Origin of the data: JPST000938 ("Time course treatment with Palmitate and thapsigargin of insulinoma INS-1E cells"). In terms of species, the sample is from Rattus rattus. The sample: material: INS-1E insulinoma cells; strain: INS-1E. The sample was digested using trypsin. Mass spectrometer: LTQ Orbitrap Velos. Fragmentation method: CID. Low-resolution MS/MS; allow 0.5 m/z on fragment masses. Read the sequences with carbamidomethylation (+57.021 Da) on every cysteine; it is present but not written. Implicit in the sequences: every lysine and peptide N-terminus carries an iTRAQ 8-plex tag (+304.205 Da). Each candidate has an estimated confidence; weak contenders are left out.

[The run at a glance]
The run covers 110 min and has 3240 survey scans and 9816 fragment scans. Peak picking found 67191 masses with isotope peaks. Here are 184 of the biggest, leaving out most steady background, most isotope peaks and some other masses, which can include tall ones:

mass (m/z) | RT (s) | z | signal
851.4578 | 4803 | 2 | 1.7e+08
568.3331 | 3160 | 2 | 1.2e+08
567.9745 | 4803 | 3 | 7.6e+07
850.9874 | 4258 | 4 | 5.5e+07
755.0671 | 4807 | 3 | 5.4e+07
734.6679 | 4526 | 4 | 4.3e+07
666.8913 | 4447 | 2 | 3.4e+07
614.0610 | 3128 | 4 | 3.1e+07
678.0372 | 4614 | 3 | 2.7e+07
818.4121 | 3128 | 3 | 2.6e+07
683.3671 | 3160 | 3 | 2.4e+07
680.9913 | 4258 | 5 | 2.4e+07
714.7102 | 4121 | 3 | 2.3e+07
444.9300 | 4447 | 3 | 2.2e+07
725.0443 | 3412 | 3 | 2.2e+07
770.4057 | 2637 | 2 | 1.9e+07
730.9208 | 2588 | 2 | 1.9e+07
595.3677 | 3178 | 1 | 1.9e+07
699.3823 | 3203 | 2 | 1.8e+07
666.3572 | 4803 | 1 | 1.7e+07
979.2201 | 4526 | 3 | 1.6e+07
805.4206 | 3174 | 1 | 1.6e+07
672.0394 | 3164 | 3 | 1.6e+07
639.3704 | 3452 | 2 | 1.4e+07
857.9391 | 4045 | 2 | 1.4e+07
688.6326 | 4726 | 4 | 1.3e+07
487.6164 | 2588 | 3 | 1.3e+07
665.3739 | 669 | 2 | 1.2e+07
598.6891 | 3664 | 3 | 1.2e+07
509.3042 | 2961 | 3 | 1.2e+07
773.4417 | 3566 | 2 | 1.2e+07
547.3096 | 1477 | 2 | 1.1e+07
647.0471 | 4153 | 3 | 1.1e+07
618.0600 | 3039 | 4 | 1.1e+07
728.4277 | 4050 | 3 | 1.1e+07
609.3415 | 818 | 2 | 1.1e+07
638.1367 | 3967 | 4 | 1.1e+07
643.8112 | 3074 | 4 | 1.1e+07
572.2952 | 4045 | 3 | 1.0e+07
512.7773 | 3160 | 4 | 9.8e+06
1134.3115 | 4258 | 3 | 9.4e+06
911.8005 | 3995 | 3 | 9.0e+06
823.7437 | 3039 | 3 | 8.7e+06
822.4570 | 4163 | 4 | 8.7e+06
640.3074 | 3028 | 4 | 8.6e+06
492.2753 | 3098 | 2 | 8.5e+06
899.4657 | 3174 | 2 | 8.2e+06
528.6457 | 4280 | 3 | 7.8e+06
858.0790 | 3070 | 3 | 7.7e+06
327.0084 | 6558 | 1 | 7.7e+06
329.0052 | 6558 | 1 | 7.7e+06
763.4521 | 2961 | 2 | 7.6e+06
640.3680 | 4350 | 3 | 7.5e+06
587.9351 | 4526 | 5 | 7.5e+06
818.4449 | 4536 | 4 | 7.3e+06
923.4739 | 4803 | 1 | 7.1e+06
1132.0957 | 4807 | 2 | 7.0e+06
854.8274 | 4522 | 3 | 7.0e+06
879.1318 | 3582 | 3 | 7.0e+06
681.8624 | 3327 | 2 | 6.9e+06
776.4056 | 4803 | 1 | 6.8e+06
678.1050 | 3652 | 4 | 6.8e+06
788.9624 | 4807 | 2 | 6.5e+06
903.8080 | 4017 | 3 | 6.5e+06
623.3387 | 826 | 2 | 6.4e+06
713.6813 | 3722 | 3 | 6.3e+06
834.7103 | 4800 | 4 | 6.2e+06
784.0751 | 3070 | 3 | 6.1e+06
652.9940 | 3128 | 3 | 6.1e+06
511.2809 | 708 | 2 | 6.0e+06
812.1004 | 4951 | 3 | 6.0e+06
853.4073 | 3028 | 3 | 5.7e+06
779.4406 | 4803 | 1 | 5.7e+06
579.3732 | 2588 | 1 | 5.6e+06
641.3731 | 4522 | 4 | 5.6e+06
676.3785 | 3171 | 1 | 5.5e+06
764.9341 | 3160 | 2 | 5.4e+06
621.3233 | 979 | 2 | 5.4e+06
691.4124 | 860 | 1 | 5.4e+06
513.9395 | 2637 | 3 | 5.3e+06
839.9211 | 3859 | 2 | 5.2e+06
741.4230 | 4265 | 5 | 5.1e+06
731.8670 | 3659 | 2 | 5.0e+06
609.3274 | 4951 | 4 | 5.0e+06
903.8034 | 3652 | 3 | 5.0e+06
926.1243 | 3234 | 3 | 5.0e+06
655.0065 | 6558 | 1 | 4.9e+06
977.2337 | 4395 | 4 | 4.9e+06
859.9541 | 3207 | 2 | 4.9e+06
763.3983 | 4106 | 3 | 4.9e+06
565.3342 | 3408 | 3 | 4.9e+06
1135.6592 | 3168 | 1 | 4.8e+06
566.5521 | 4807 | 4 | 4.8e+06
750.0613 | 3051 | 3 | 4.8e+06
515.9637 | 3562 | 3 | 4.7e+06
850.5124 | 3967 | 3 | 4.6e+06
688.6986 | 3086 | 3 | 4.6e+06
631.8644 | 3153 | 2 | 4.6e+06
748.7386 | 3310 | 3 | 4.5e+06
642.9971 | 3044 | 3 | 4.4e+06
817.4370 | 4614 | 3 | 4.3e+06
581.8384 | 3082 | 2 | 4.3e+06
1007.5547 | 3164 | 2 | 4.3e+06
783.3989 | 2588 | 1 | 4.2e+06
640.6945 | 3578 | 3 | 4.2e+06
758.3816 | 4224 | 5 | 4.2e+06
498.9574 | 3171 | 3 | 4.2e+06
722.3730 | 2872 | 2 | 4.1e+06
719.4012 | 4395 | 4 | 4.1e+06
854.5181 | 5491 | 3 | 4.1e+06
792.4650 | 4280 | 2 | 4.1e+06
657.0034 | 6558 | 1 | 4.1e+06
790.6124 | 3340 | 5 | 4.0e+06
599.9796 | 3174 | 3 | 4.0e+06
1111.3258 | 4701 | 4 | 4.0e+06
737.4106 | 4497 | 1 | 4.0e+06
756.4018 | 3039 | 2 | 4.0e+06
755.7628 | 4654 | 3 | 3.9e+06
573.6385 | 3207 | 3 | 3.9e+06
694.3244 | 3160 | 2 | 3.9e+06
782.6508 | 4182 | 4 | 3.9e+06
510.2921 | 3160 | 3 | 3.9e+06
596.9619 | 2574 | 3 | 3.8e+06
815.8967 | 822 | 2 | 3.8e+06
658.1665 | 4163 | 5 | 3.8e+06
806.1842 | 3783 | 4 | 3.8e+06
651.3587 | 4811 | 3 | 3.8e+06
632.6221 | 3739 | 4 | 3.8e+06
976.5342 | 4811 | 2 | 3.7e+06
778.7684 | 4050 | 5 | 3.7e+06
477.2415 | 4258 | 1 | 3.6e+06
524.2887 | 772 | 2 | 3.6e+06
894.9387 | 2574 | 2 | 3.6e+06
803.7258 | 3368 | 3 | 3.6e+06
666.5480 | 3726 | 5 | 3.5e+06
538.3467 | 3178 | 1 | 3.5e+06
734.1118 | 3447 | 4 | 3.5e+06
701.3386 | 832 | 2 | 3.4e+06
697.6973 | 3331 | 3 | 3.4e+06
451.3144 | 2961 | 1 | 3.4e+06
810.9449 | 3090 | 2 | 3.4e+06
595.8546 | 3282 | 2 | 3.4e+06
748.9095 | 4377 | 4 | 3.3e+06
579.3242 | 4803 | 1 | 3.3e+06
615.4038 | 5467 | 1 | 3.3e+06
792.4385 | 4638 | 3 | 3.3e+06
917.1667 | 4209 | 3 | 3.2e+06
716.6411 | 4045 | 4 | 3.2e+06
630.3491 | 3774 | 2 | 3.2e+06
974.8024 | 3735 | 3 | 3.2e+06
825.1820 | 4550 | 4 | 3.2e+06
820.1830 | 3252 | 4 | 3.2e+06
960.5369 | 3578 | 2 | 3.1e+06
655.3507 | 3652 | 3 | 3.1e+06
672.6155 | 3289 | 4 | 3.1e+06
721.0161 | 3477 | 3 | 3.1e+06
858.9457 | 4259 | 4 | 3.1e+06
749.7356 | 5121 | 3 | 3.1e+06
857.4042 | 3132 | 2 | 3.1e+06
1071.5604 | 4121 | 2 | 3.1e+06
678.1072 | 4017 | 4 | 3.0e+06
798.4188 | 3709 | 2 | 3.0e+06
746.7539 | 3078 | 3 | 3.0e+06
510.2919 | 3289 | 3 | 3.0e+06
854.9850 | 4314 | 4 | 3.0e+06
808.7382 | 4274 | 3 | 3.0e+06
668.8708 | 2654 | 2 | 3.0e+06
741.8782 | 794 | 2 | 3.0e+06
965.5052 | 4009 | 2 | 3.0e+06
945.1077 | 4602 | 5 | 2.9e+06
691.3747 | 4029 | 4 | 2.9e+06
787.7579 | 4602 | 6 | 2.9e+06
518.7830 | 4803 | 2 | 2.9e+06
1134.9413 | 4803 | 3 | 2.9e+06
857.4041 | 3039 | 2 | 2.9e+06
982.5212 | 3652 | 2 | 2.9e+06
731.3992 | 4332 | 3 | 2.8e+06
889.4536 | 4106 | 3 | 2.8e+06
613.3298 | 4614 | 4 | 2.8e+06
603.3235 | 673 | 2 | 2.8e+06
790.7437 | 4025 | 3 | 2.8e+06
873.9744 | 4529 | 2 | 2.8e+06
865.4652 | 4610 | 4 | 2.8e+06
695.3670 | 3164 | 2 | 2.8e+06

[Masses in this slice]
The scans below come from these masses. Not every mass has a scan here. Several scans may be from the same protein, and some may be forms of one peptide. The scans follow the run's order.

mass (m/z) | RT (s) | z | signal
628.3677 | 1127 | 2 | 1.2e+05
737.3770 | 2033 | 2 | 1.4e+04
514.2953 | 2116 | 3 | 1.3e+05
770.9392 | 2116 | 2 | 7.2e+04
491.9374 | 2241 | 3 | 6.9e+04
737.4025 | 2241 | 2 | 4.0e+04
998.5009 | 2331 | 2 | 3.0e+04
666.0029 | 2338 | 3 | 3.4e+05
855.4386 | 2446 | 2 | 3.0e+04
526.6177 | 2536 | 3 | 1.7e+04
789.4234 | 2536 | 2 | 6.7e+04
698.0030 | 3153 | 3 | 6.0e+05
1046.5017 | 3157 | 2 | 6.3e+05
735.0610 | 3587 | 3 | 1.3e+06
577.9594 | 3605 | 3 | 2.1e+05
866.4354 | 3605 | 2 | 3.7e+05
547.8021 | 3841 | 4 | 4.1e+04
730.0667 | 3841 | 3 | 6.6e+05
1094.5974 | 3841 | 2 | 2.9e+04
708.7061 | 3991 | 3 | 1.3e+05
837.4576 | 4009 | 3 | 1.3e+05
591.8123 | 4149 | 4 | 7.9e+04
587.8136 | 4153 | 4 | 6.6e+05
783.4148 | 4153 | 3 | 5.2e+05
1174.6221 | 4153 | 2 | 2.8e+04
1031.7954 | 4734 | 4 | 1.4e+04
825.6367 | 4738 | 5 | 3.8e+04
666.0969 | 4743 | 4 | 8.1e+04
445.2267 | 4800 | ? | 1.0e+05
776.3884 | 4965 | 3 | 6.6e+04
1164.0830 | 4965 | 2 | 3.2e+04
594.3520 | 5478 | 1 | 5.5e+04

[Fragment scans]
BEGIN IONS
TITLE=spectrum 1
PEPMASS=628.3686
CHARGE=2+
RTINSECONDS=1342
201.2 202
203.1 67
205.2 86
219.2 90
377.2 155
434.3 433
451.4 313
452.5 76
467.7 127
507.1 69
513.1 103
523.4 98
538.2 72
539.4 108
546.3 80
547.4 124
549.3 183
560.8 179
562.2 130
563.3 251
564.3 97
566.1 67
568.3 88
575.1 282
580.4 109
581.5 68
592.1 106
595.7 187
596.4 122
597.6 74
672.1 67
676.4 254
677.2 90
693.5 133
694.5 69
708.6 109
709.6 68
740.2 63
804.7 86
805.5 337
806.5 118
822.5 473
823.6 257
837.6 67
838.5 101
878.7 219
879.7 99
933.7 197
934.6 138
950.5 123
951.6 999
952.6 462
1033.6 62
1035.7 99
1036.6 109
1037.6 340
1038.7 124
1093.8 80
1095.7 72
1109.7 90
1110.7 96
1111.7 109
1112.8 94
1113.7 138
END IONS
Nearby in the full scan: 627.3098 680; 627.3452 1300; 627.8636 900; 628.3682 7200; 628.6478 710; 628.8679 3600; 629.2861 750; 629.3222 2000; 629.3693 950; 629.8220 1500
Assigned peaks: -
Candidates: not identified

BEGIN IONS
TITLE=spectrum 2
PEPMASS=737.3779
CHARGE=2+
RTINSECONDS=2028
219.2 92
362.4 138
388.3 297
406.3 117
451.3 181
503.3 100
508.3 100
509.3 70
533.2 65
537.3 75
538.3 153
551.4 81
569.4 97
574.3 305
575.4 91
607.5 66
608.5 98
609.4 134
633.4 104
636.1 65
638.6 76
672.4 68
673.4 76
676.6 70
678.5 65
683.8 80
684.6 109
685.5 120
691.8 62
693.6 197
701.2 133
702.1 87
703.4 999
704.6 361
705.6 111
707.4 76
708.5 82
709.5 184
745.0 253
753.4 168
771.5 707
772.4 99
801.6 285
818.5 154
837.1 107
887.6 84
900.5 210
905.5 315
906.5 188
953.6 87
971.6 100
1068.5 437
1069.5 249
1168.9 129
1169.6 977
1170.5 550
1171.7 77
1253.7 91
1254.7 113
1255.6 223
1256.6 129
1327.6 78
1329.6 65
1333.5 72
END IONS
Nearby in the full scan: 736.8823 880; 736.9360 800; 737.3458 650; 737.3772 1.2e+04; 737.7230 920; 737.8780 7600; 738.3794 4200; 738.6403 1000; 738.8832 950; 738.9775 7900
Assigned peaks: 503.3 y4+; 574.3 y5+; 703.4 y6+; 818.5 y7+; 905.5 y8+; 1068.5 y9+; 406.3 b1+; 569.4 b2+; 771.5 b4+; 900.5 b5+; 971.6 b6+; 551.4 b2-H2O+; 638.6 b3-H2O+; 753.4 b4-H2O+; 953.6 b6-H2O+; 1169.6 b8-NH3+; 575.4 y5+ isotope; 704.6 y6+ isotope; 772.4 b4+ isotope; 906.5 y8+ isotope; 1069.5 y9+ isotope; 1170.5 b8-NH3+ isotope
Candidates:
1. TYSDEASQLR, 99%
Source protein: Rab11 family-interacting protein 5 (Rab11fip5, A0A0G2K1W1, Rattus norvegicus)

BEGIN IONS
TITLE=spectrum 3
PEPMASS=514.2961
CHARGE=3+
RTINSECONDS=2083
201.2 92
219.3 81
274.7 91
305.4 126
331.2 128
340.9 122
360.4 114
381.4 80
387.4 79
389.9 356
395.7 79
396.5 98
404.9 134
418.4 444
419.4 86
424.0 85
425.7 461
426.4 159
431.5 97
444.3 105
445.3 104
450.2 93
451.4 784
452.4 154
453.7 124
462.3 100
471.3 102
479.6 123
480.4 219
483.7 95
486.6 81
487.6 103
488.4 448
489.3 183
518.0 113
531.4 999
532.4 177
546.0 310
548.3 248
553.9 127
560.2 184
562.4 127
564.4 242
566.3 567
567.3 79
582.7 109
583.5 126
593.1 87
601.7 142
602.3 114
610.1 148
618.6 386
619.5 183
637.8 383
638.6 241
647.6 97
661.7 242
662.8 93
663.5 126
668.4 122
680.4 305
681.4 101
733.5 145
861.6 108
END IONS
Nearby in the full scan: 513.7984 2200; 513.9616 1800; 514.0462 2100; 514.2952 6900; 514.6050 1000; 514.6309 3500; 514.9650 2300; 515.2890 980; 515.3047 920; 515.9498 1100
Assigned peaks: 451.4 y1+; 566.3 y2+; 680.4 y3+; 340.9 y3++; 404.9 y4++; 462.3 y5++; 562.4 y7++; 418.4 b1+; 531.4 b2+; 733.5 b4+; 861.6 b5+; 431.5 b5++; 488.4 b6++; 546.0 b7++; 395.7 y4-H2O++; 419.4 b1+ isotope; 452.4 y1+ isotope; 532.4 b2+ isotope; 567.3 y2+ isotope; 681.4 y3+ isotope
Candidates:
1. LISDQNDK, 99%
Source protein: Lamin B2 (Lmnb2, D3ZLC1, Rattus norvegicus)

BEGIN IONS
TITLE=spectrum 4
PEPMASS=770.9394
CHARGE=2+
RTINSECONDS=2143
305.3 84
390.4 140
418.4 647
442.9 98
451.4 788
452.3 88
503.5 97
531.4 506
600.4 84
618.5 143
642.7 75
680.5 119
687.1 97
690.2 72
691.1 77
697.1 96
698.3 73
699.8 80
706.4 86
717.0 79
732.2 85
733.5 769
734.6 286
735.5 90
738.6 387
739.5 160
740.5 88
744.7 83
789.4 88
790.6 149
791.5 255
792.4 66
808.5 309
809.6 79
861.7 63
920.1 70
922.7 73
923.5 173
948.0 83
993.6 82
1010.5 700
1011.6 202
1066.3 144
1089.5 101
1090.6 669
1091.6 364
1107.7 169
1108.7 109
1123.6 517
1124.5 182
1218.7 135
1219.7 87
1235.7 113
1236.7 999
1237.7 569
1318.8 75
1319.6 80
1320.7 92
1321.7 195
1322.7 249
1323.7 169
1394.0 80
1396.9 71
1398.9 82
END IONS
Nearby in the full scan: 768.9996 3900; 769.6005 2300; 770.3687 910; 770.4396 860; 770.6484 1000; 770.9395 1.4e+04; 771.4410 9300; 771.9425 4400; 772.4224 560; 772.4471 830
Same neutral mass as scan 3, in a different charge state. Shared peaks include that scan's b1+, b2+, b4+, b5+, y1+ and y3+.
Assigned peaks: 451.4 y1+; 680.5 y3+; 808.5 y4+; 923.5 y5+; 1010.5 y6+; 1123.6 y7+; 418.4 b1+; 531.4 b2+; 618.5 b3+; 733.5 b4+; 861.7 b5+; 1090.6 b7+; 791.5 y4-NH3+; 993.6 y6-NH3+; 600.4 b3-H2O+; 390.4 a1+; 503.5 a2+; 452.3 y1+ isotope; 734.6 b4+ isotope; 792.4 y4-NH3+ isotope; 809.6 y4+ isotope; 1011.6 y6+ isotope; 1091.6 b7+ isotope; 1124.5 y7+ isotope
Candidates:
1. LISDQNDK, 99%
Source protein: Lamin B2 (Lmnb2, D3ZLC1, Rattus norvegicus)

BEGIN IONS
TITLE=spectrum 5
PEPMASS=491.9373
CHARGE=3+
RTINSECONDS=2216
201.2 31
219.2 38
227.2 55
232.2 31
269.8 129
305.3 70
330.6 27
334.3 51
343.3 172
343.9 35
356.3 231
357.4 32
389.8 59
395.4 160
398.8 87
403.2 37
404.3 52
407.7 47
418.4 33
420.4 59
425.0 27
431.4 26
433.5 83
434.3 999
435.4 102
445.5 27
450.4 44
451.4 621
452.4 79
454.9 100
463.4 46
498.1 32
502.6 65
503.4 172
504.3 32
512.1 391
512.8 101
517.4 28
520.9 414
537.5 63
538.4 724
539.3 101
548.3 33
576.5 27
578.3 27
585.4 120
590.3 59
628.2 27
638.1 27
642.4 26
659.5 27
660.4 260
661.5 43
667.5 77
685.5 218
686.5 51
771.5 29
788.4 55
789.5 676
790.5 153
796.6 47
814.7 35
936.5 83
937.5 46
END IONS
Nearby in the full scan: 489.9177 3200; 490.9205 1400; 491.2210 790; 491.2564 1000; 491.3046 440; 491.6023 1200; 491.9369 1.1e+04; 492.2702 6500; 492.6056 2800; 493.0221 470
Assigned peaks: 451.4 y1+; 538.4 y2+; 269.8 y2++; 685.5 y3+; 343.3 y3++; 814.7 y4+; 520.9 y6++; 434.3 b1+; 660.4 b3+; 789.5 b4+; 395.4 b4++; 936.5 b5+; 667.5 y3-H2O+; 398.8 y4-H2O++; 642.4 b3-H2O+; 771.5 b4-H2O+; 503.4 a2+ or b6-H2O++; 512.1 b6++ or y6-H2O++; 435.4 b1+ isotope; 452.4 y1+ isotope; 539.3 y2+ isotope; 661.5 b3+ isotope; 686.5 y3+ isotope; 790.5 b4+ isotope; 937.5 b5+ isotope
Candidates:
1. EPEEFSK, 98%
Source protein: Fibronectin type III and SPRY domain containing 1-like (Fsd1l, A0A0G2JZ60, Rattus norvegicus)

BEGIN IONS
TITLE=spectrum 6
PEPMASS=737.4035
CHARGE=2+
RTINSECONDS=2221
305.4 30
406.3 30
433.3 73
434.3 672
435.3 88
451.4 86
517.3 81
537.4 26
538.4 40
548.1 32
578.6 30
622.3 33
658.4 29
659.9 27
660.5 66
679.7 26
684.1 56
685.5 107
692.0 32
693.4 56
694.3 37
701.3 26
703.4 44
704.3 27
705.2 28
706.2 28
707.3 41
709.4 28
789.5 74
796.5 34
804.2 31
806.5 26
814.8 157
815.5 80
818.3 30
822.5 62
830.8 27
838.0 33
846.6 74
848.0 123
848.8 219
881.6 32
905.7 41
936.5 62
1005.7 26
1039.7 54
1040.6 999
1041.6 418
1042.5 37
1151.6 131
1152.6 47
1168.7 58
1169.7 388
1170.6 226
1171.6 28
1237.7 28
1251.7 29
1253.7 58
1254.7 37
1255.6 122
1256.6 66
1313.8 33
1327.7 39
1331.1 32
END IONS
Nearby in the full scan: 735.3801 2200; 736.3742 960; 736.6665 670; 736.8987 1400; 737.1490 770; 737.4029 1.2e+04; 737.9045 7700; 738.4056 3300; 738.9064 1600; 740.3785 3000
Same neutral mass as scan 5, at another charge and at about the same time. Recurring here: that scan's b1+, b3+, b4+, b5+, y1+, y2+ and y3+.
Assigned peaks: 451.4 y1+; 538.4 y2+; 685.5 y3+; 1040.6 y6+; 434.3 b1+; 660.5 b3+; 789.5 b4+; 936.5 b5+; 433.3 y1-H2O+; 796.5 y4-H2O+; 406.3 a1+; 435.3 b1+ isotope; 1041.6 y6+ isotope
Candidates:
1. EPEEFSK, 95%
Source protein: Fibronectin type III and SPRY domain containing 1-like (Fsd1l, A0A0G2JZ60, Rattus norvegicus)

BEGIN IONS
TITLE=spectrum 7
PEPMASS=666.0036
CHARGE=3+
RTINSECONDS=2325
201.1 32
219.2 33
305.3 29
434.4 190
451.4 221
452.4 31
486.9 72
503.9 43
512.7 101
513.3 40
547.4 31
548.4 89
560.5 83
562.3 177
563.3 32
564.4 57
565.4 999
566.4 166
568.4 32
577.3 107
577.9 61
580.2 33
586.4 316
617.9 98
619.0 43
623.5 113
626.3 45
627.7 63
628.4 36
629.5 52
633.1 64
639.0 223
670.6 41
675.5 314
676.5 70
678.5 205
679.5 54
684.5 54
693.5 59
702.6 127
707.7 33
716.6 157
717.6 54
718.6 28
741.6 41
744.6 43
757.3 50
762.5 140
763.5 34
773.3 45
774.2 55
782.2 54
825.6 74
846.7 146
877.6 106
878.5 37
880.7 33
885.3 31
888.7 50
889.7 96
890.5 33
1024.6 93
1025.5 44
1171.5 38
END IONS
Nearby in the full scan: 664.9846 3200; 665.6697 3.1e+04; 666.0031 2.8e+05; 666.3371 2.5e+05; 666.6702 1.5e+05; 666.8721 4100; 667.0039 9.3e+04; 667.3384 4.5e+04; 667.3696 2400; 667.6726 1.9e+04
Assigned peaks: 451.4 y1+; 565.4 y2+; 678.5 y3+; 486.9 y5++; 560.5 y6++; 617.9 y7++; 782.2 y10++; 434.4 b1+; 562.3 b2+; 675.5 b3+; 762.5 b4+; 877.6 b5+; 1024.6 b6+; 512.7 b6++; 716.6 b9++; 547.4 y2-H2O+; 548.4 y2-NH3+; 744.6 b4-H2O+; 452.4 y1+ isotope; 563.3 b2+ isotope; 566.4 y2+ isotope; 676.5 b3+ isotope; 679.5 y3+ isotope; 763.5 b4+ isotope; 878.5 b5+ isotope; 1025.5 b6+ isotope
Candidates:
1. EQLSDM(ox)MM(diox)INK, 50%
2. EQLSDM(ox)M(diox)MINK, 40%
Positional isomers that this scan does not fully resolve.
Source protein: IQ motif containing GTPase activating protein 1 (Iqgap1, A0A8I6AJK7, Rattus norvegicus)

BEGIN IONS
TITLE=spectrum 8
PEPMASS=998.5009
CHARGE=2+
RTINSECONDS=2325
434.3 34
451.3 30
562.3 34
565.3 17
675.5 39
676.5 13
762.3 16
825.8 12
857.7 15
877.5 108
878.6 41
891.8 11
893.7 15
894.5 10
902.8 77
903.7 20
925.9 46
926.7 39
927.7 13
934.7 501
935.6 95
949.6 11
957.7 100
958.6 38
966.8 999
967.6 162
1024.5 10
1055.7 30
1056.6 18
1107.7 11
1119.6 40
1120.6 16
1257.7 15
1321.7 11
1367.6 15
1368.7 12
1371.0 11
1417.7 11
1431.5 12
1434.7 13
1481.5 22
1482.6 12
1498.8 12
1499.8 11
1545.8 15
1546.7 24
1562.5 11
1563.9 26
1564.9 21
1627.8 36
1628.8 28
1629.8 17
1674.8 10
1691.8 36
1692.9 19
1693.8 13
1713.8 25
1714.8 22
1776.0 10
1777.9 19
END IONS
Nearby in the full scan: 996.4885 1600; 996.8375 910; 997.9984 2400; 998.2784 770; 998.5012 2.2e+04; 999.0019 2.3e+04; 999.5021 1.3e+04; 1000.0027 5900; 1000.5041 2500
Assigned peaks: 451.3 y1+; 1119.6 y6+; 562.3 b2+; 675.5 b3+; 877.5 b5+; 676.5 b3+ isotope; 878.6 b5+ isotope; 1120.6 y6+ isotope
Candidates:
1. EQLSDMM(diox)M(ox)INK, 20%
2. EQLSDM(diox)MM(ox)INK, 15%
3. anything else, 65%
Positional isomers that this scan does not fully resolve.
Source protein: IQ motif containing GTPase activating protein 1 (Iqgap1, A0A8I6AJK7, Rattus norvegicus), if the peptide is right

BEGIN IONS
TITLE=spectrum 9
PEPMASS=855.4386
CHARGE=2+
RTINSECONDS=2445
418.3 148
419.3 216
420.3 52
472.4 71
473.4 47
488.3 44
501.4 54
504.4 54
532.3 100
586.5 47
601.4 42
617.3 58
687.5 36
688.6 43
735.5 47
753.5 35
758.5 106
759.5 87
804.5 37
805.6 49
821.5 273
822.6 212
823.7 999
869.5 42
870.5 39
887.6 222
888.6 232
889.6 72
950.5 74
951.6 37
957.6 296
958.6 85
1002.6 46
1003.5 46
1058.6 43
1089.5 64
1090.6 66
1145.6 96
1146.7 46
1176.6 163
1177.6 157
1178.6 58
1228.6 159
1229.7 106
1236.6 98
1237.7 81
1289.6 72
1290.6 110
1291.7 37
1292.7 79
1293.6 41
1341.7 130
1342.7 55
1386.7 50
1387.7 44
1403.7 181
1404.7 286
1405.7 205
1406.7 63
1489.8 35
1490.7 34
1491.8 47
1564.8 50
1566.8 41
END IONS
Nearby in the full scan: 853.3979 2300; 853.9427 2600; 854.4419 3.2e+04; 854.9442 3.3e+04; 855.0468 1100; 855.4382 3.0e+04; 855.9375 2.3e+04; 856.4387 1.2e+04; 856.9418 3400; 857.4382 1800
Assigned peaks: 488.3 y4+; 617.3 y5+; 957.6 y9+; 1058.6 y10+; 1145.6 y11+; 1292.7 y12+; 418.3 b1+; 753.5 b4+; 735.5 b4-H2O+; 958.6 y9+ isotope; 1146.7 y11+ isotope
Candidates:
1. IM(ox)STPGGEEAIER, 90%
Source protein: Kinesin-like protein KIF1B (Kif1b, O88658, Rattus norvegicus)

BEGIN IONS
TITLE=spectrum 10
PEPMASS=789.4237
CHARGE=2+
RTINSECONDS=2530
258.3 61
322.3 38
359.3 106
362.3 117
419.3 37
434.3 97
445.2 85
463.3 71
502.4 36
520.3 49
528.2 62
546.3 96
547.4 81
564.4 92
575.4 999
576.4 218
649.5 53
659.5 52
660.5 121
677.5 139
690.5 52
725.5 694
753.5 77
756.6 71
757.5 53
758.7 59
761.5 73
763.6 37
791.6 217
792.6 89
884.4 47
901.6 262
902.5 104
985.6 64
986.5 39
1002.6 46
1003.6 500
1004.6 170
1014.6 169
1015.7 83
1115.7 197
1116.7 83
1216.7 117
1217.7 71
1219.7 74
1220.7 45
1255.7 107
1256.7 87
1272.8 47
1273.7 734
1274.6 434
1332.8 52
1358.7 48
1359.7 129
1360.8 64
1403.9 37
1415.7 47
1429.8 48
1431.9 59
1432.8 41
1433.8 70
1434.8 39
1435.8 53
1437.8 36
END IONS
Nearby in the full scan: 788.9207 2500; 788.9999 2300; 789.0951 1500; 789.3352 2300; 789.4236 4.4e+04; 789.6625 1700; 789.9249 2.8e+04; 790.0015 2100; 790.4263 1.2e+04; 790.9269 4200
Assigned peaks: 359.3 y3+; 575.4 y5+; 690.5 y6+; 901.6 y8+; 1014.6 y9+; 1115.7 y10+; 1216.7 y11+; 362.3 b1+; 463.3 b2+; 564.4 b3+; 677.5 b4+; 791.6 b5+; 1003.6 b7+; 1219.7 b9+; 1332.8 b10+; 1403.9 b11+; 884.4 y8-NH3+; 445.2 b2-H2O+; 546.3 b3-H2O+; 659.5 b4-H2O+; 660.5 b4-NH3+; 985.6 b7-H2O+; 649.5 a4+; 763.6 a5+; 576.4 y5+ isotope; 792.6 b5+ isotope; 902.5 y8+ isotope; 1004.6 b7+ isotope; 1015.7 y9+ isotope; 1116.7 y10+ isotope; 1217.7 y11+ isotope; 1220.7 b9+ isotope
Candidates:
1. GTTLNPDSEIAR, 99%
Source protein: Cell adhesion molecule CEACAM1 (Ceacam1, P16573, Rattus norvegicus)

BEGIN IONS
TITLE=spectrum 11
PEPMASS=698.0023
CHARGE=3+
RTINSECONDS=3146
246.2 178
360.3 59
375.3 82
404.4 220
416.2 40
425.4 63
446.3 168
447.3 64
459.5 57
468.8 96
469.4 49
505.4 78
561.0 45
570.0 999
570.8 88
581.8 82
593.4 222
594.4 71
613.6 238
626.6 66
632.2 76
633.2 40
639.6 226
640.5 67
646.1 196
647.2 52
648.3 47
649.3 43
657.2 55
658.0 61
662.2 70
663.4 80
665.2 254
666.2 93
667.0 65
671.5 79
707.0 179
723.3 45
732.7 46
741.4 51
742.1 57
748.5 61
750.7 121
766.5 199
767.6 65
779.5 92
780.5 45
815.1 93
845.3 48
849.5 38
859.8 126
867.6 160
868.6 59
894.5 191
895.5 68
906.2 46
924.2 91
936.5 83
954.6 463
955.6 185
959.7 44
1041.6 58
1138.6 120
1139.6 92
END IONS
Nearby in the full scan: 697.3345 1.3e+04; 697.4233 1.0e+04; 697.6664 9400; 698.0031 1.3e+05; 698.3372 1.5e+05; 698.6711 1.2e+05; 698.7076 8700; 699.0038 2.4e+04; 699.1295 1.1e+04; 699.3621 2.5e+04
Assigned peaks: 246.2 y2+; 375.3 y3+; 446.3 y4+; 593.4 y5+; 779.5 y7+; 894.5 y8+; 1041.6 y9+; 1138.6 y10+; 570.0 y10++; 613.6 y11++; 404.4 b1+; 505.4 b2+; 766.5 b4+; 867.6 b5+; 954.6 b6+; 707.0 b10++; 750.7 b11++; 859.8 b13++; 924.2 b14++; 959.7 b15++; 663.4 y6-NH3+; 748.5 b4-H2O+; 849.5 b5-H2O+; 936.5 b6-H2O+; 741.4 b11-H2O++; 815.1 b12-H2O++; 447.3 y4+ isotope; 594.4 y5+ isotope; 767.6 b4+ isotope; 780.5 y7+ isotope; 868.6 b5+ isotope; 895.5 y8+ isotope; 955.6 b6+ isotope; 1139.6 y10+ isotope
Candidates:
1. VTCTTSPM(ox)DVSFAEAR, 99%
Source protein: Tubulin-specific chaperone D (Tbcd, A0A8I5ZJB6, Rattus norvegicus)

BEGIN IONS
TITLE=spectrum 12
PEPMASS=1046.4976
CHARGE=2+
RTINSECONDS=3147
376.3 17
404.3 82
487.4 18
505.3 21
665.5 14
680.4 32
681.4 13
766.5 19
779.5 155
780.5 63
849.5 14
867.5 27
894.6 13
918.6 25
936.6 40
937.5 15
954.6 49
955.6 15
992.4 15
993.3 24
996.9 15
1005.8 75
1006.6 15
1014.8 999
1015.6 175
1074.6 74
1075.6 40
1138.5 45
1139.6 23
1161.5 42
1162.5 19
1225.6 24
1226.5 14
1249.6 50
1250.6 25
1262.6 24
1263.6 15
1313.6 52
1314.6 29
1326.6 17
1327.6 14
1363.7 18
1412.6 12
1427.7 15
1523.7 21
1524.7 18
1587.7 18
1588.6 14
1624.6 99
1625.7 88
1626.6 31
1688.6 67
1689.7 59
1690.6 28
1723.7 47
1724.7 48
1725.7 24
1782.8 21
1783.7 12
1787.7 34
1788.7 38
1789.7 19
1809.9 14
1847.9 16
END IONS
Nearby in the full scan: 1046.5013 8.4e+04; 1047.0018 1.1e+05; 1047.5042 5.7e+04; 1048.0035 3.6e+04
The same neutral mass as scan 11, at another charge and at about the same time. The peaks in common include that scan's b1+, b2+, b4+, b5+, b6+, y7+ and y10+.
Assigned peaks: 680.4 y6+; 779.5 y7+; 1138.5 y10+; 1225.6 y11+; 1688.6 y15+; 404.3 b1+; 505.3 b2+; 766.5 b4+; 867.5 b5+; 954.6 b6+; 1313.6 b9+; 487.4 b2-H2O+; 849.5 b5-H2O+; 936.6 b6-H2O+; 376.3 a1+; 681.4 y6+ isotope; 780.5 y7+ isotope; 937.5 b6-H2O+ isotope; 955.6 b6+ isotope; 1139.6 y10+ isotope; 1226.5 y11+ isotope; 1314.6 b9+ isotope; 1689.7 y15+ isotope
Candidates:
1. VTCTTSPM(ox)DVSFAEAR, 99%
Source protein: Tubulin-specific chaperone D (Tbcd, A0A8I5ZJB6, Rattus norvegicus)

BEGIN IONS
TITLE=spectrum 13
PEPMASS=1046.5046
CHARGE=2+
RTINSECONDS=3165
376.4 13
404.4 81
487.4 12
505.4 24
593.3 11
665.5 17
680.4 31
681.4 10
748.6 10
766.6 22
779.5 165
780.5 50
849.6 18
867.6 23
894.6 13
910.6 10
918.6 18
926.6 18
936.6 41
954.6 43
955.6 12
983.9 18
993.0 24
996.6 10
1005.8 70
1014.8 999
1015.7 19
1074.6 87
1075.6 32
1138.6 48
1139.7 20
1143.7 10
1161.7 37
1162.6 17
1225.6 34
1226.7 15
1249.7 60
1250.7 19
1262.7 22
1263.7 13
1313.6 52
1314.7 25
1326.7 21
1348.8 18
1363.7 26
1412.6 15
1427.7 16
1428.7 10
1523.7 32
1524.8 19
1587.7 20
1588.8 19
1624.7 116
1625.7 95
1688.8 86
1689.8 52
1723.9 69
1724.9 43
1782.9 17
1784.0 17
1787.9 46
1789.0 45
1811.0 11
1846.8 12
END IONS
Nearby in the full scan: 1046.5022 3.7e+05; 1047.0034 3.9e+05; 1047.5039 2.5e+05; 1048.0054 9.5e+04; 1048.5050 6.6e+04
The same neutral mass as scan 11, in a different charge state and at about the same time. Shared peaks include scan 11's b1+, b2+, b4+, b5+, b6+, y7+ and y10+.
Assigned peaks: 680.4 y6+; 779.5 y7+; 1138.6 y10+; 1225.6 y11+; 1326.7 y12+; 1587.7 y14+; 1688.8 y15+; 404.4 b1+; 505.4 b2+; 766.6 b4+; 867.6 b5+; 954.6 b6+; 1313.6 b9+; 487.4 b2-H2O+; 849.6 b5-H2O+; 936.6 b6-H2O+; 376.4 a1+; 681.4 y6+ isotope; 780.5 y7+ isotope; 955.6 b6+ isotope; 1139.7 y10+ isotope; 1226.7 y11+ isotope; 1314.7 b9+ isotope; 1588.8 y14+ isotope; 1689.8 y15+ isotope
Candidates:
1. VTCTTSPM(ox)DVSFAEAR, 99%
Source protein: Tubulin-specific chaperone D (Tbcd, A0A8I5ZJB6, Rattus norvegicus)

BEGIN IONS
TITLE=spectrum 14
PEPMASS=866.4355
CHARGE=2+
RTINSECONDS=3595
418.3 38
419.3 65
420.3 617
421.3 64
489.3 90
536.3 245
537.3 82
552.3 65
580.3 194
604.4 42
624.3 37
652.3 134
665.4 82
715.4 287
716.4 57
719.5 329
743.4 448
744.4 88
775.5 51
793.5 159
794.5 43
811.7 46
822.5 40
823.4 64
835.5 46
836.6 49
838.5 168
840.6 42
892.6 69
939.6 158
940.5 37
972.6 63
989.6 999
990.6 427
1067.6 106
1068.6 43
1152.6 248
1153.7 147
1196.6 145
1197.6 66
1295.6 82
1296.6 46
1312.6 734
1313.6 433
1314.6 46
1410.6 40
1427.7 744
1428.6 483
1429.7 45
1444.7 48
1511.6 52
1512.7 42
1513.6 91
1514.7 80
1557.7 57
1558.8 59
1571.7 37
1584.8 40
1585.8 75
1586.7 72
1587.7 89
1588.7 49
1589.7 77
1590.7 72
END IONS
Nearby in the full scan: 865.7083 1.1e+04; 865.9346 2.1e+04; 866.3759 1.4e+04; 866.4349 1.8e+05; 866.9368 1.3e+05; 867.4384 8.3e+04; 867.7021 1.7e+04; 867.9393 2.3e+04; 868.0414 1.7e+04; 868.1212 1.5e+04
Assigned peaks: 536.3 y4+; 665.4 y5+; 793.5 y6+; 892.6 y7+; 989.6 y8+; 1152.6 y9+; 1312.6 y10+; 420.3 b1+; 580.3 b2+; 743.4 b3+; 840.6 b4+; 939.6 b5+; 1067.6 b6+; 1196.6 b7+; 1444.7 b9+; 418.3 y3-NH3+; 775.5 y6-H2O+; 972.6 y8-NH3+; 1295.6 y10-NH3+; 822.5 b4-H2O+; 823.4 b4-NH3+; 552.3 a2+; 715.4 a3+; 421.3 b1+ isotope; 537.3 y4+ isotope; 744.4 b3+ isotope; 794.5 y6+ isotope; 940.5 b5+ isotope; 990.6 y8+ isotope; 1068.6 b6+ isotope; 1153.7 y9+ isotope; 1197.6 b7+ isotope; 1296.6 y10-NH3+ isotope; 1313.6 y10+ isotope
Candidates:
1. DCYPVQETFIR, 99%
Source protein: Mammalian ependymin-related protein 1 (Epdr1, Q5XII0, Rattus norvegicus)

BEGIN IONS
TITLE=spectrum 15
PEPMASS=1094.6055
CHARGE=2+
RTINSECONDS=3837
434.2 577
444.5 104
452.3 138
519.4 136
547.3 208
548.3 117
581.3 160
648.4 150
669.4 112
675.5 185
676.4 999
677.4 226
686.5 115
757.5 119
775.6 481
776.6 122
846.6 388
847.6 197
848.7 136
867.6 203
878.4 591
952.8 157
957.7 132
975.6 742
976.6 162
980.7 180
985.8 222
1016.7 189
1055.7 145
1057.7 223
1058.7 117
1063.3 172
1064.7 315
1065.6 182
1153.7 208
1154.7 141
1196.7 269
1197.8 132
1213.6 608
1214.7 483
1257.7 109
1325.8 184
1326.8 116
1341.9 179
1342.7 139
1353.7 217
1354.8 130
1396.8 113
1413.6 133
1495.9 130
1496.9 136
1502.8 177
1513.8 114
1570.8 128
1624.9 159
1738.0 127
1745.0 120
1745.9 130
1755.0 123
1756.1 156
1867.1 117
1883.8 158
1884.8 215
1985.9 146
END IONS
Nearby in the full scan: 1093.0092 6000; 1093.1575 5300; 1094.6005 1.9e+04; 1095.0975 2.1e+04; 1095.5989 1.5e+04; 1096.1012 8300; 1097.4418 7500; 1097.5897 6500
Assigned peaks: 686.5 y5+; 1213.6 y11+; 1342.7 y12+; 1755.0 y16+; 878.4 y16++; 434.2 b1+; 547.3 b2+; 676.4 b3+; 775.6 b4+; 846.6 b5+; 975.6 b6+; 1502.8 b12+; 1745.0 b14+; 669.4 y5-NH3+; 1196.7 y11-NH3+; 1495.9 y14-NH3+; 1624.9 y15-NH3+; 757.5 b4-H2O+; 957.7 b6-H2O+; 1257.7 b10-NH3+; 519.4 a2+; 648.4 a3+; 677.4 b3+ isotope; 776.6 b4+ isotope; 847.6 b5+ isotope; 976.6 b6+ isotope; 1197.8 y11-NH3+ isotope; 1214.7 y11+ isotope; 1496.9 y14-NH3+ isotope; 1745.9 b14+ isotope; 1756.1 y16+ isotope
Candidates:
1. ELEVAEGGGQVELERLR, 90%
Source protein: Hsp90 co-chaperone Cdc37 (Cdc37, Q63692, Rattus norvegicus)

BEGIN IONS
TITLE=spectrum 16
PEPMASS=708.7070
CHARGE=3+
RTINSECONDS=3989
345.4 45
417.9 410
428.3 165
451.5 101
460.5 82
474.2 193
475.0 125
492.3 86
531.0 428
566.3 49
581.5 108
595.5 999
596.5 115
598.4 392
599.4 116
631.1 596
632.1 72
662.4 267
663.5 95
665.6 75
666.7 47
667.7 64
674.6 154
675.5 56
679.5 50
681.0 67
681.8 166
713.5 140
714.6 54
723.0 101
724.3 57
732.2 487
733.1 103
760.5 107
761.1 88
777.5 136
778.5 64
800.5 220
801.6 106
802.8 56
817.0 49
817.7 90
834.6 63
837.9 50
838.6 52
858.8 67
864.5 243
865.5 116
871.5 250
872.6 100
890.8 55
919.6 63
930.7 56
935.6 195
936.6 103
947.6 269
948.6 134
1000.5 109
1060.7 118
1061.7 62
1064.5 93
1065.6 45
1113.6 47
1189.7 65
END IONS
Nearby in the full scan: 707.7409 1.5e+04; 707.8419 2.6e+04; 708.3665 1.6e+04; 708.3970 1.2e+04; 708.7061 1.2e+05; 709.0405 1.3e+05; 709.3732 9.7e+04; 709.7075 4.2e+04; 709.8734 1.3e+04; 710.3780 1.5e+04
Assigned peaks: 345.4 y3+; 492.3 y4+; 662.4 y6+; 777.5 y7+; 864.5 y8+; 935.6 y9+; 1064.5 y10+; 834.6 b4+; 417.9 b4++; 947.6 b5+; 1060.7 b6+; 531.0 b6++; 1189.7 b7+; 595.5 b7++; 631.1 b8++; 674.6 b9++; 732.2 b10++; 817.0 b12++; 890.8 b13++; 665.6 b9-H2O++; 723.0 b10-H2O++; 919.6 a5+; 760.5 b11++ or y7-NH3+; 663.5 y6+ isotope; 778.5 y7+ isotope; 865.5 y8+ isotope; 936.6 y9+ isotope; 948.6 b5+ isotope; 1061.7 b6+ isotope; 1065.6 y10+ isotope
Candidates:
1. RFD(-h2o)EILEASDGIM(ox)VAR, 50%
2. RFDE(-h2o)ILEASDGIM(ox)VAR, 40%
Positional isomers that this scan does not fully resolve.
Source protein: Pyruvate kinase PKM (Pkm, P11980, Rattus norvegicus)

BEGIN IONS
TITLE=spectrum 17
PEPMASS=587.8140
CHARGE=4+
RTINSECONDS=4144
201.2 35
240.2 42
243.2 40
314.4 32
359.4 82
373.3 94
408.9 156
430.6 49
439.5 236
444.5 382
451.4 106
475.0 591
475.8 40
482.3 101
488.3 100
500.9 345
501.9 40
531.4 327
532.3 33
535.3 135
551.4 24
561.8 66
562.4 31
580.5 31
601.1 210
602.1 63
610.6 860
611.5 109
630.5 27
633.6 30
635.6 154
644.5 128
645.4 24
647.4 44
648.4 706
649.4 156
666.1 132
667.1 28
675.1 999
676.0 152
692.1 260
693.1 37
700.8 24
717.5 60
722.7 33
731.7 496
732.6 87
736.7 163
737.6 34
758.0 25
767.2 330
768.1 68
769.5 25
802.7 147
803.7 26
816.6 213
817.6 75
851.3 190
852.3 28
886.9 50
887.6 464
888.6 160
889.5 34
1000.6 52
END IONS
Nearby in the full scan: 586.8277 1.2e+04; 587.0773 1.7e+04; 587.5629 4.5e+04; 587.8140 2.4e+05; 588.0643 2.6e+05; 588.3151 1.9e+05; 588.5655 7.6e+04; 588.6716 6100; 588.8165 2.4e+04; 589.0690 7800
Assigned peaks: 451.4 y1+; 580.5 y2+; 717.5 y3+; 359.4 y3++; 439.5 y4++; 475.0 y5++; 531.4 y6++; 610.6 y8++; 675.1 y9++; 731.7 y10++; 488.3 y10+++; 767.2 y11++; 802.7 y12++; 851.3 y13++; 535.3 b2+; 648.4 b3+; 373.3 b4++; 408.9 b5++; 887.6 b6+; 1000.6 b7+; 500.9 b7++; 601.1 b9++; 644.5 b10++; 736.7 b12++; 562.4 y2-H2O+; 666.1 y9-H2O++; 635.6 b10-H2O++; 692.1 b11-H2O++; 444.5 b6++ or y9-H2O+++; 816.6 b5+ or b13++; 649.4 b3+ isotope; 888.6 b6+ isotope
Candidates:
1. DDLPAALEASIACHEK, 99%
Source protein: Leucine-rich PPR motif-containing protein, mitochondrial (Lrpprc, Q5SGE0, Rattus norvegicus)

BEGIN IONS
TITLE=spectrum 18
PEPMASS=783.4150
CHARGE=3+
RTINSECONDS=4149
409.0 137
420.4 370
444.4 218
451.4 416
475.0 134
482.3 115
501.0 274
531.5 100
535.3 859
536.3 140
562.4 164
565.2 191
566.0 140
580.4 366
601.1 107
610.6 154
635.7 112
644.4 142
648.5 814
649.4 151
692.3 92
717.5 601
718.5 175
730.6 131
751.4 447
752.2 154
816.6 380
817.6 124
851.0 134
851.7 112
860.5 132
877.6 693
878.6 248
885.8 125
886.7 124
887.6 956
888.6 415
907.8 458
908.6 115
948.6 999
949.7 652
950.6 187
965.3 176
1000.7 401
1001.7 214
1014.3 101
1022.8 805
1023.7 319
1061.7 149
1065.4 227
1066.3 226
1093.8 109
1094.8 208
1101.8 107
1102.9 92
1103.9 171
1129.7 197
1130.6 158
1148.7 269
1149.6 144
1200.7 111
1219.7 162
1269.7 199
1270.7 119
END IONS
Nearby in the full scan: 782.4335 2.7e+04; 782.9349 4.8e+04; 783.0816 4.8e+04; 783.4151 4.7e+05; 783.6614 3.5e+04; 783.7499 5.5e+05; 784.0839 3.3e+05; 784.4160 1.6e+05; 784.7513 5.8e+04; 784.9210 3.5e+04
Same neutral mass as scan 17, at another charge and at about the same time. Shared peaks include scan 17's b10++, y1+, y2+, y3+, y5++, y6++, y8++ and y13++.
Assigned peaks: 451.4 y1+; 580.4 y2+; 717.5 y3+; 877.6 y4+; 948.6 y5+; 475.0 y5++; 1061.7 y6+; 531.5 y6++; 1148.7 y7+; 1219.7 y8+; 610.6 y8++; 851.0 y13++; 907.8 y14++; 965.3 y15++; 420.4 b1+; 535.3 b2+; 648.5 b3+; 887.6 b6+; 1000.7 b7+; 1129.7 b8+; 1200.7 b9+; 601.1 b9++; 644.4 b10++; 562.4 y2-H2O+; 860.5 y4-NH3+; 816.6 b13++ or b5+; 536.3 b2+ isotope; 649.4 b3+ isotope; 718.5 y3+ isotope; 878.6 y4+ isotope; 888.6 b6+ isotope; 1001.7 b7+ isotope; 1130.6 b8+ isotope; 1149.6 y7+ isotope
Candidates:
1. DDLPAALEASIACHEK, 99%
Source protein: Leucine-rich PPR motif-containing protein, mitochondrial (Lrpprc, Q5SGE0, Rattus norvegicus)

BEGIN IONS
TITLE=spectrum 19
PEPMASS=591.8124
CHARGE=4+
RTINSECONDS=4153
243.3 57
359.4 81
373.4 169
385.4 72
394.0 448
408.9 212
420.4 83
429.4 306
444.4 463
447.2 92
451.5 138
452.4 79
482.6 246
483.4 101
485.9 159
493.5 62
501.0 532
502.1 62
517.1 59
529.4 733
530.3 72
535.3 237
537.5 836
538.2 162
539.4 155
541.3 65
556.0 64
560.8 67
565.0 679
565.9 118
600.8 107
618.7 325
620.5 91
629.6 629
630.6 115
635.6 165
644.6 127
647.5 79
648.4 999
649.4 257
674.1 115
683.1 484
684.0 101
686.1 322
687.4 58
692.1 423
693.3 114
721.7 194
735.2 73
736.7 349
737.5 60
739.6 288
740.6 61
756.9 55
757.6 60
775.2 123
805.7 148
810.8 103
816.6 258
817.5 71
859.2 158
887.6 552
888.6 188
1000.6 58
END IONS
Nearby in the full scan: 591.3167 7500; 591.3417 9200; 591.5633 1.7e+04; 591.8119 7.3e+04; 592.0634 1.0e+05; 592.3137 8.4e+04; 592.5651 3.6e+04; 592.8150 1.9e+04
Compared with scan 17, this peptide measures about 15.99 Da heavier. The peaks in common include scan 17's b2+, b3+, b6+, b7+, b9++, b10++, b12++ and y1+. Shifted by that mass, divided by the ion's charge: that scan's y6++ to 539.4, y8++ to 618.7, y9++ to 683.1, y10++ to 739.6, y10+++ to 493.5.
Assigned peaks: 451.5 y1+; 539.4 y6++; 618.7 y8++; 683.1 y9++; 739.6 y10++; 493.5 y10+++; 775.2 y11++; 810.8 y12++; 859.2 y13++; 420.4 b1+; 535.3 b2+; 648.4 b3+; 887.6 b6+; 1000.6 b7+; 600.8 b9++; 644.6 b10++; 736.7 b12++; 674.1 y9-H2O++; 635.6 b10-H2O++; 692.1 b11-H2O++; 620.5 a3+; 816.6 b5+ or b13++; 649.4 b3+ isotope; 888.6 b6+ isotope
Candidates:
1. DDLPAALEASIACH(ox)EK, 75%
2. anything else, 25%
Source protein: Leucine-rich PPR motif-containing protein, mitochondrial (Lrpprc, Q5SGE0, Rattus norvegicus), if the peptide is right

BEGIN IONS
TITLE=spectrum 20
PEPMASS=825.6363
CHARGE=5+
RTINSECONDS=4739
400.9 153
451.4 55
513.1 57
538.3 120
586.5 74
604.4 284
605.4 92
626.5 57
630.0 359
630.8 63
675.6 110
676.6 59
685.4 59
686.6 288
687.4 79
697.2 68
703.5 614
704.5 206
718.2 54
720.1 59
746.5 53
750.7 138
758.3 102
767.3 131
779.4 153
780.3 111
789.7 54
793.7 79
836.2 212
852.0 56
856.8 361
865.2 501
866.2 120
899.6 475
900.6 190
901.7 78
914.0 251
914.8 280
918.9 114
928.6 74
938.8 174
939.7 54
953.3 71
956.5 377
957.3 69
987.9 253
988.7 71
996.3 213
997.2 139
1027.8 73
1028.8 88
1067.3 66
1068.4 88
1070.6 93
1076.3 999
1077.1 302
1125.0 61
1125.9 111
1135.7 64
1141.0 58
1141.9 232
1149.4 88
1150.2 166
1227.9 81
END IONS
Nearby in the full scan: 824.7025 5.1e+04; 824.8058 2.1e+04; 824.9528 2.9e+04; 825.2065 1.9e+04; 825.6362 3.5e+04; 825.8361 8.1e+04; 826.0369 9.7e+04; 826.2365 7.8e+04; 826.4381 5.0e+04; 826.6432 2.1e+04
Assigned peaks: 451.4 y1+; 538.3 y2+; 675.6 y3+; 746.5 y4+; 513.1 y6++; 630.0 y8++; 686.6 y9++; 750.7 y10++; 938.8 y14++; 996.3 y15++; 1076.3 y16++; 1149.4 y17++; 1227.9 y19++; 856.8 y20+++; 604.4 b3+; 703.5 b4+; 899.6 b6+; 836.2 b10++; 914.0 b12++; 685.4 b4-H2O+; 779.4 b9++ or y11++; 605.4 b3+ isotope; 676.6 y3+ isotope; 704.5 b4+ isotope; 900.6 b6+ isotope
Candidates:
1. ALDVPVPEKIGVFCDFDGGQLSFYDAHSK, 99%
Source protein: Fibronectin type III and SPRY domain containing 1-like (Fsd1l, A0A0G2JZ60, Rattus norvegicus)

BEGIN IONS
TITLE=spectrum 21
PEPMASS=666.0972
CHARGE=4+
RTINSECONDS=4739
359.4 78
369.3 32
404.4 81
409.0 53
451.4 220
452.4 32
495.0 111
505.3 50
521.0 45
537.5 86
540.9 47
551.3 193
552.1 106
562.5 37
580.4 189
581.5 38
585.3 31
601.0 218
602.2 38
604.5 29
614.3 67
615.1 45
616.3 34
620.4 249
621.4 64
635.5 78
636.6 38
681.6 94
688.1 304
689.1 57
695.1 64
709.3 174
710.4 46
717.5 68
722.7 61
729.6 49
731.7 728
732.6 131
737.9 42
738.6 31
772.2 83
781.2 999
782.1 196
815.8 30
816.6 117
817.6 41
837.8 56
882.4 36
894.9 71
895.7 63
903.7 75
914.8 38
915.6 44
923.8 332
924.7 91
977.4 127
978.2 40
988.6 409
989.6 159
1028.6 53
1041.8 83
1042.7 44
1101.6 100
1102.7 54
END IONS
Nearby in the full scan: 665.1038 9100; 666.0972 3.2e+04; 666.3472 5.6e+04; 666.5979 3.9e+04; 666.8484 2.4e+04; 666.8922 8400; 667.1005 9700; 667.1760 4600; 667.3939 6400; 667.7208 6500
Assigned peaks: 451.4 y1+; 580.4 y2+; 688.1 y8++; 731.7 y9++; 781.2 y10++; 923.8 y13++; 681.6 y15+++; 404.4 b1+; 505.3 b2+; 620.4 b3+; 717.5 b4+; 816.6 b5+; 988.6 b7+; 495.0 b7++; 1101.6 b8+; 601.0 b9++; 903.7 b14++; 977.4 b15++; 1041.8 b16++; 562.5 y2-H2O+; 772.2 y10-H2O++; 452.4 y1+ isotope; 581.5 y2+ isotope; 621.4 b3+ isotope; 817.6 b5+ isotope; 989.6 b7+ isotope; 1102.7 b8+ isotope
Candidates:
1. VTDPVGDIVSFM(ox)HSFEEK, 99%
Source protein: FAS-associated factor 2 (Faf2, Q5BK32, Rattus norvegicus)

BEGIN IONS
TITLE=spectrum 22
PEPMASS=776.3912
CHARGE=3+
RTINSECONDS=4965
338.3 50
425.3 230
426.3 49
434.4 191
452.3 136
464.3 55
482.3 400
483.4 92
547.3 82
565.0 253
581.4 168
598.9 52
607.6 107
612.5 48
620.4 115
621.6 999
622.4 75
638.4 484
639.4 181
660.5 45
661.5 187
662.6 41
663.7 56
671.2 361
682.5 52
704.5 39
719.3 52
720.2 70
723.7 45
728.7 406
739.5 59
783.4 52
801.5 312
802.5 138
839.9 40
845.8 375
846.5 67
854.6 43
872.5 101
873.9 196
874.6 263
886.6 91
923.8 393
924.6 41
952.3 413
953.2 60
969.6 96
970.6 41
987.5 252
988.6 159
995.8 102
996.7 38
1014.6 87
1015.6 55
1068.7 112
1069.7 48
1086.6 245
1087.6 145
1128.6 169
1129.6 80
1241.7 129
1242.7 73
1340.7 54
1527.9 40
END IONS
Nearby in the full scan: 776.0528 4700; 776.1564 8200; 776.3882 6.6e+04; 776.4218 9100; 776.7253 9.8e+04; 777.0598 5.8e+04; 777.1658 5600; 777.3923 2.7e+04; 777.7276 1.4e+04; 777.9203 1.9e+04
Assigned peaks: 338.3 y2+; 425.3 y3+; 482.3 y4+; 581.4 y5+; 638.4 y6+; 801.5 y7+; 872.5 y8+; 987.5 y9+; 1086.6 y10+; 452.3 b1+; 682.5 b3+; 739.5 b4+; 886.6 b5+; 1014.6 b6+; 1128.6 b7+; 565.0 b7++; 1241.7 b8+; 621.6 b8++; 1340.7 b9+; 671.2 b9++; 728.7 b10++; 845.8 b12++; 873.9 b13++; 923.8 b14++; 952.3 b15++; 995.8 b16++; 464.3 y4-H2O+; 620.4 y6-H2O+; 783.4 y7-H2O+; 426.3 y3+ isotope; 483.4 y4+ isotope; 639.4 y6+ isotope; 802.5 y7+ isotope; 988.6 y9+ isotope; 1015.6 b6+ isotope; 1087.6 y10+ isotope; 1129.6 b7+ isotope; 1242.7 b8+ isotope
Candidates:
1. FTEGFQNIVDAYGVGSYR, 99%
Source protein: V-type proton ATPase subunit a (Atp6v0a2, Q2I6B1, Rattus norvegicus)

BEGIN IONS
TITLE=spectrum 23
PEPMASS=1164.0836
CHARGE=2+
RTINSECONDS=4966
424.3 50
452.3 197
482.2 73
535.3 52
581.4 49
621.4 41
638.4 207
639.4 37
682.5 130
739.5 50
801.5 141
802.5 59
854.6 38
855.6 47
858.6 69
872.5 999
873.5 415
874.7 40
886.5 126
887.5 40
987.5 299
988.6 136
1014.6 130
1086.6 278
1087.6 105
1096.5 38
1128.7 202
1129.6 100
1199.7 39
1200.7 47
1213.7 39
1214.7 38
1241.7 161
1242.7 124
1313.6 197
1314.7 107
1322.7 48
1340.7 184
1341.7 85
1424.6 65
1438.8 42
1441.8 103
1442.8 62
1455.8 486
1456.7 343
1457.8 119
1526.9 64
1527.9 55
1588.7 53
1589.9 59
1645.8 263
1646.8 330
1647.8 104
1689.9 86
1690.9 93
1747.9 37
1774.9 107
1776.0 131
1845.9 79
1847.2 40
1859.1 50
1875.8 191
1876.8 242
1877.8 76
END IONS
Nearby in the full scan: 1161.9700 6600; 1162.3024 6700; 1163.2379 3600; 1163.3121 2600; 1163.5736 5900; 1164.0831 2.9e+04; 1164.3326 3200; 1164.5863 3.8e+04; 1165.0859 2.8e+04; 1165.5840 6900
Same neutral mass as scan 22, in a different charge state and at about the same time. Recurring here: that scan's b9+, y4+, y5+, y6+, y7+, y8+, y9+ and y10+.
Assigned peaks: 482.2 y4+; 581.4 y5+; 638.4 y6+; 801.5 y7+; 872.5 y8+; 987.5 y9+; 1086.6 y10+; 1199.7 y11+; 1313.6 y12+; 1441.8 y13+; 1588.7 y14+; 1645.8 y15+; 1774.9 y16+; 1875.8 y17+; 452.3 b1+; 682.5 b3+; 739.5 b4+; 886.5 b5+; 1014.6 b6+; 1128.7 b7+; 1241.7 b8+; 1340.7 b9+; 1455.8 b10+; 1526.9 b11+; 1689.9 b12+; 1845.9 b14+; 621.4 y6-NH3+; 854.6 y8-H2O+; 855.6 y8-NH3+; 1424.6 y13-NH3+; 535.3 b2-H2O+; 1322.7 b9-H2O+; 1438.8 b10-NH3+; 424.3 a1+; 858.6 a5+; 1213.7 a8+; 639.4 y6+ isotope; 802.5 y7+ isotope; 873.5 y8+ isotope; 887.5 b5+ isotope; 988.6 y9+ isotope; 1087.6 y10+ isotope; 1129.6 b7+ isotope; 1242.7 b8+ isotope; 1314.7 y12+ isotope; 1341.7 b9+ isotope; 1442.8 y13+ isotope; 1456.7 b10+ isotope; 1527.9 b11+ isotope; 1589.9 y14+ isotope; 1646.8 y15+ isotope; 1690.9 b12+ isotope; 1776.0 y16+ isotope; 1876.8 y17+ isotope
Candidates:
1. FTEGFQNIVDAYGVGSYR, 99%
Source protein: V-type proton ATPase subunit a (Atp6v0a2, Q2I6B1, Rattus norvegicus)

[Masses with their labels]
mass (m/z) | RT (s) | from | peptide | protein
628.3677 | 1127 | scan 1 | unknown | -
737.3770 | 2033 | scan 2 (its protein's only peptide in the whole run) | TYSDEASQLR | Rab11fip5 (rests on one peptide)
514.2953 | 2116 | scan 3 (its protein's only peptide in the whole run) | LISDQNDK | Lmnb2 (rests on one peptide)
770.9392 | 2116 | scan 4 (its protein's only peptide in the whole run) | LISDQNDK | Lmnb2 (rests on one peptide)
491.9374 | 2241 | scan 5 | EPEEFSK | Fsd1l
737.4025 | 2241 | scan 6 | EPEEFSK | Fsd1l
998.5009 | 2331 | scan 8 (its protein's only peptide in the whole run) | EQLSDMM(diox)M(ox)INK (only a guess) | Iqgap1, if the peptide is right (rests on one peptide)
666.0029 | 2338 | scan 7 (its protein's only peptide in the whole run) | EQLSDM(ox)MM(diox)INK (site uncertain) | Iqgap1 (rests on one peptide)
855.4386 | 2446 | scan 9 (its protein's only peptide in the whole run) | IM(ox)STPGGEEAIER | Kif1b (rests on one peptide)
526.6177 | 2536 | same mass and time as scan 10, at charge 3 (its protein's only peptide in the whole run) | GTTLNPDSEIAR | Ceacam1 (rests on one peptide)
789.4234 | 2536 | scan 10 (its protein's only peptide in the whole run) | GTTLNPDSEIAR | Ceacam1 (rests on one peptide)
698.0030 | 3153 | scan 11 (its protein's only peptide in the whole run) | VTCTTSPM(ox)DVSFAEAR | Tbcd (rests on one peptide)
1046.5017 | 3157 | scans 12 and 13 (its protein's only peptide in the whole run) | VTCTTSPM(ox)DVSFAEAR | Tbcd (rests on one peptide)
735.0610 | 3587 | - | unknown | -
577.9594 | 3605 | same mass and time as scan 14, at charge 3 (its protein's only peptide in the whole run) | DCYPVQETFIR | Epdr1 (rests on one peptide)
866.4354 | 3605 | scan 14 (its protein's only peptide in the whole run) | DCYPVQETFIR | Epdr1 (rests on one peptide)
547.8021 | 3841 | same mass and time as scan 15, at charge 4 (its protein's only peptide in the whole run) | ELEVAEGGGQVELERLR | Cdc37 (rests on one peptide)
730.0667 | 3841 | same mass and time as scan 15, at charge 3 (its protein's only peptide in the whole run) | ELEVAEGGGQVELERLR | Cdc37 (rests on one peptide)
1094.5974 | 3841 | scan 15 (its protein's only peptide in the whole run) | ELEVAEGGGQVELERLR | Cdc37 (rests on one peptide)
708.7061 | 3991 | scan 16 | RFD(-h2o)EILEASDGIM(ox)VAR (site uncertain) | Pkm
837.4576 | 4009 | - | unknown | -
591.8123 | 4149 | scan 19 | DDLPAALEASIACH(ox)EK (uncertain) | Lrpprc, if the peptide is right
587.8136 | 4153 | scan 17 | DDLPAALEASIACHEK | Lrpprc
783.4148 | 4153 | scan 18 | DDLPAALEASIACHEK | Lrpprc
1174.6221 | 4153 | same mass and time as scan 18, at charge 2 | DDLPAALEASIACHEK | Lrpprc
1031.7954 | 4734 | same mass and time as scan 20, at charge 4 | ALDVPVPEKIGVFCDFDGGQLSFYDAHSK | Fsd1l
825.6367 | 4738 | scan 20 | ALDVPVPEKIGVFCDFDGGQLSFYDAHSK | Fsd1l
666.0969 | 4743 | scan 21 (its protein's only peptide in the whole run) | VTDPVGDIVSFM(ox)HSFEEK | Faf2 (rests on one peptide)
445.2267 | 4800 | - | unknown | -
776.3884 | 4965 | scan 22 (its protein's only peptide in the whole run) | FTEGFQNIVDAYGVGSYR | Atp6v0a2 (rests on one peptide)
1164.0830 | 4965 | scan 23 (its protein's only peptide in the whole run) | FTEGFQNIVDAYGVGSYR | Atp6v0a2 (rests on one peptide)
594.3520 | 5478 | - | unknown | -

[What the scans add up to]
- Scans 5, 6 and 20: 2 peptides of Fibronectin type III and SPRY domain containing 1-like (Fsd1l, A0A0G2JZ60, Rattus norvegicus). These scans cover residues 109-115 and 421-449 of its 508 residues.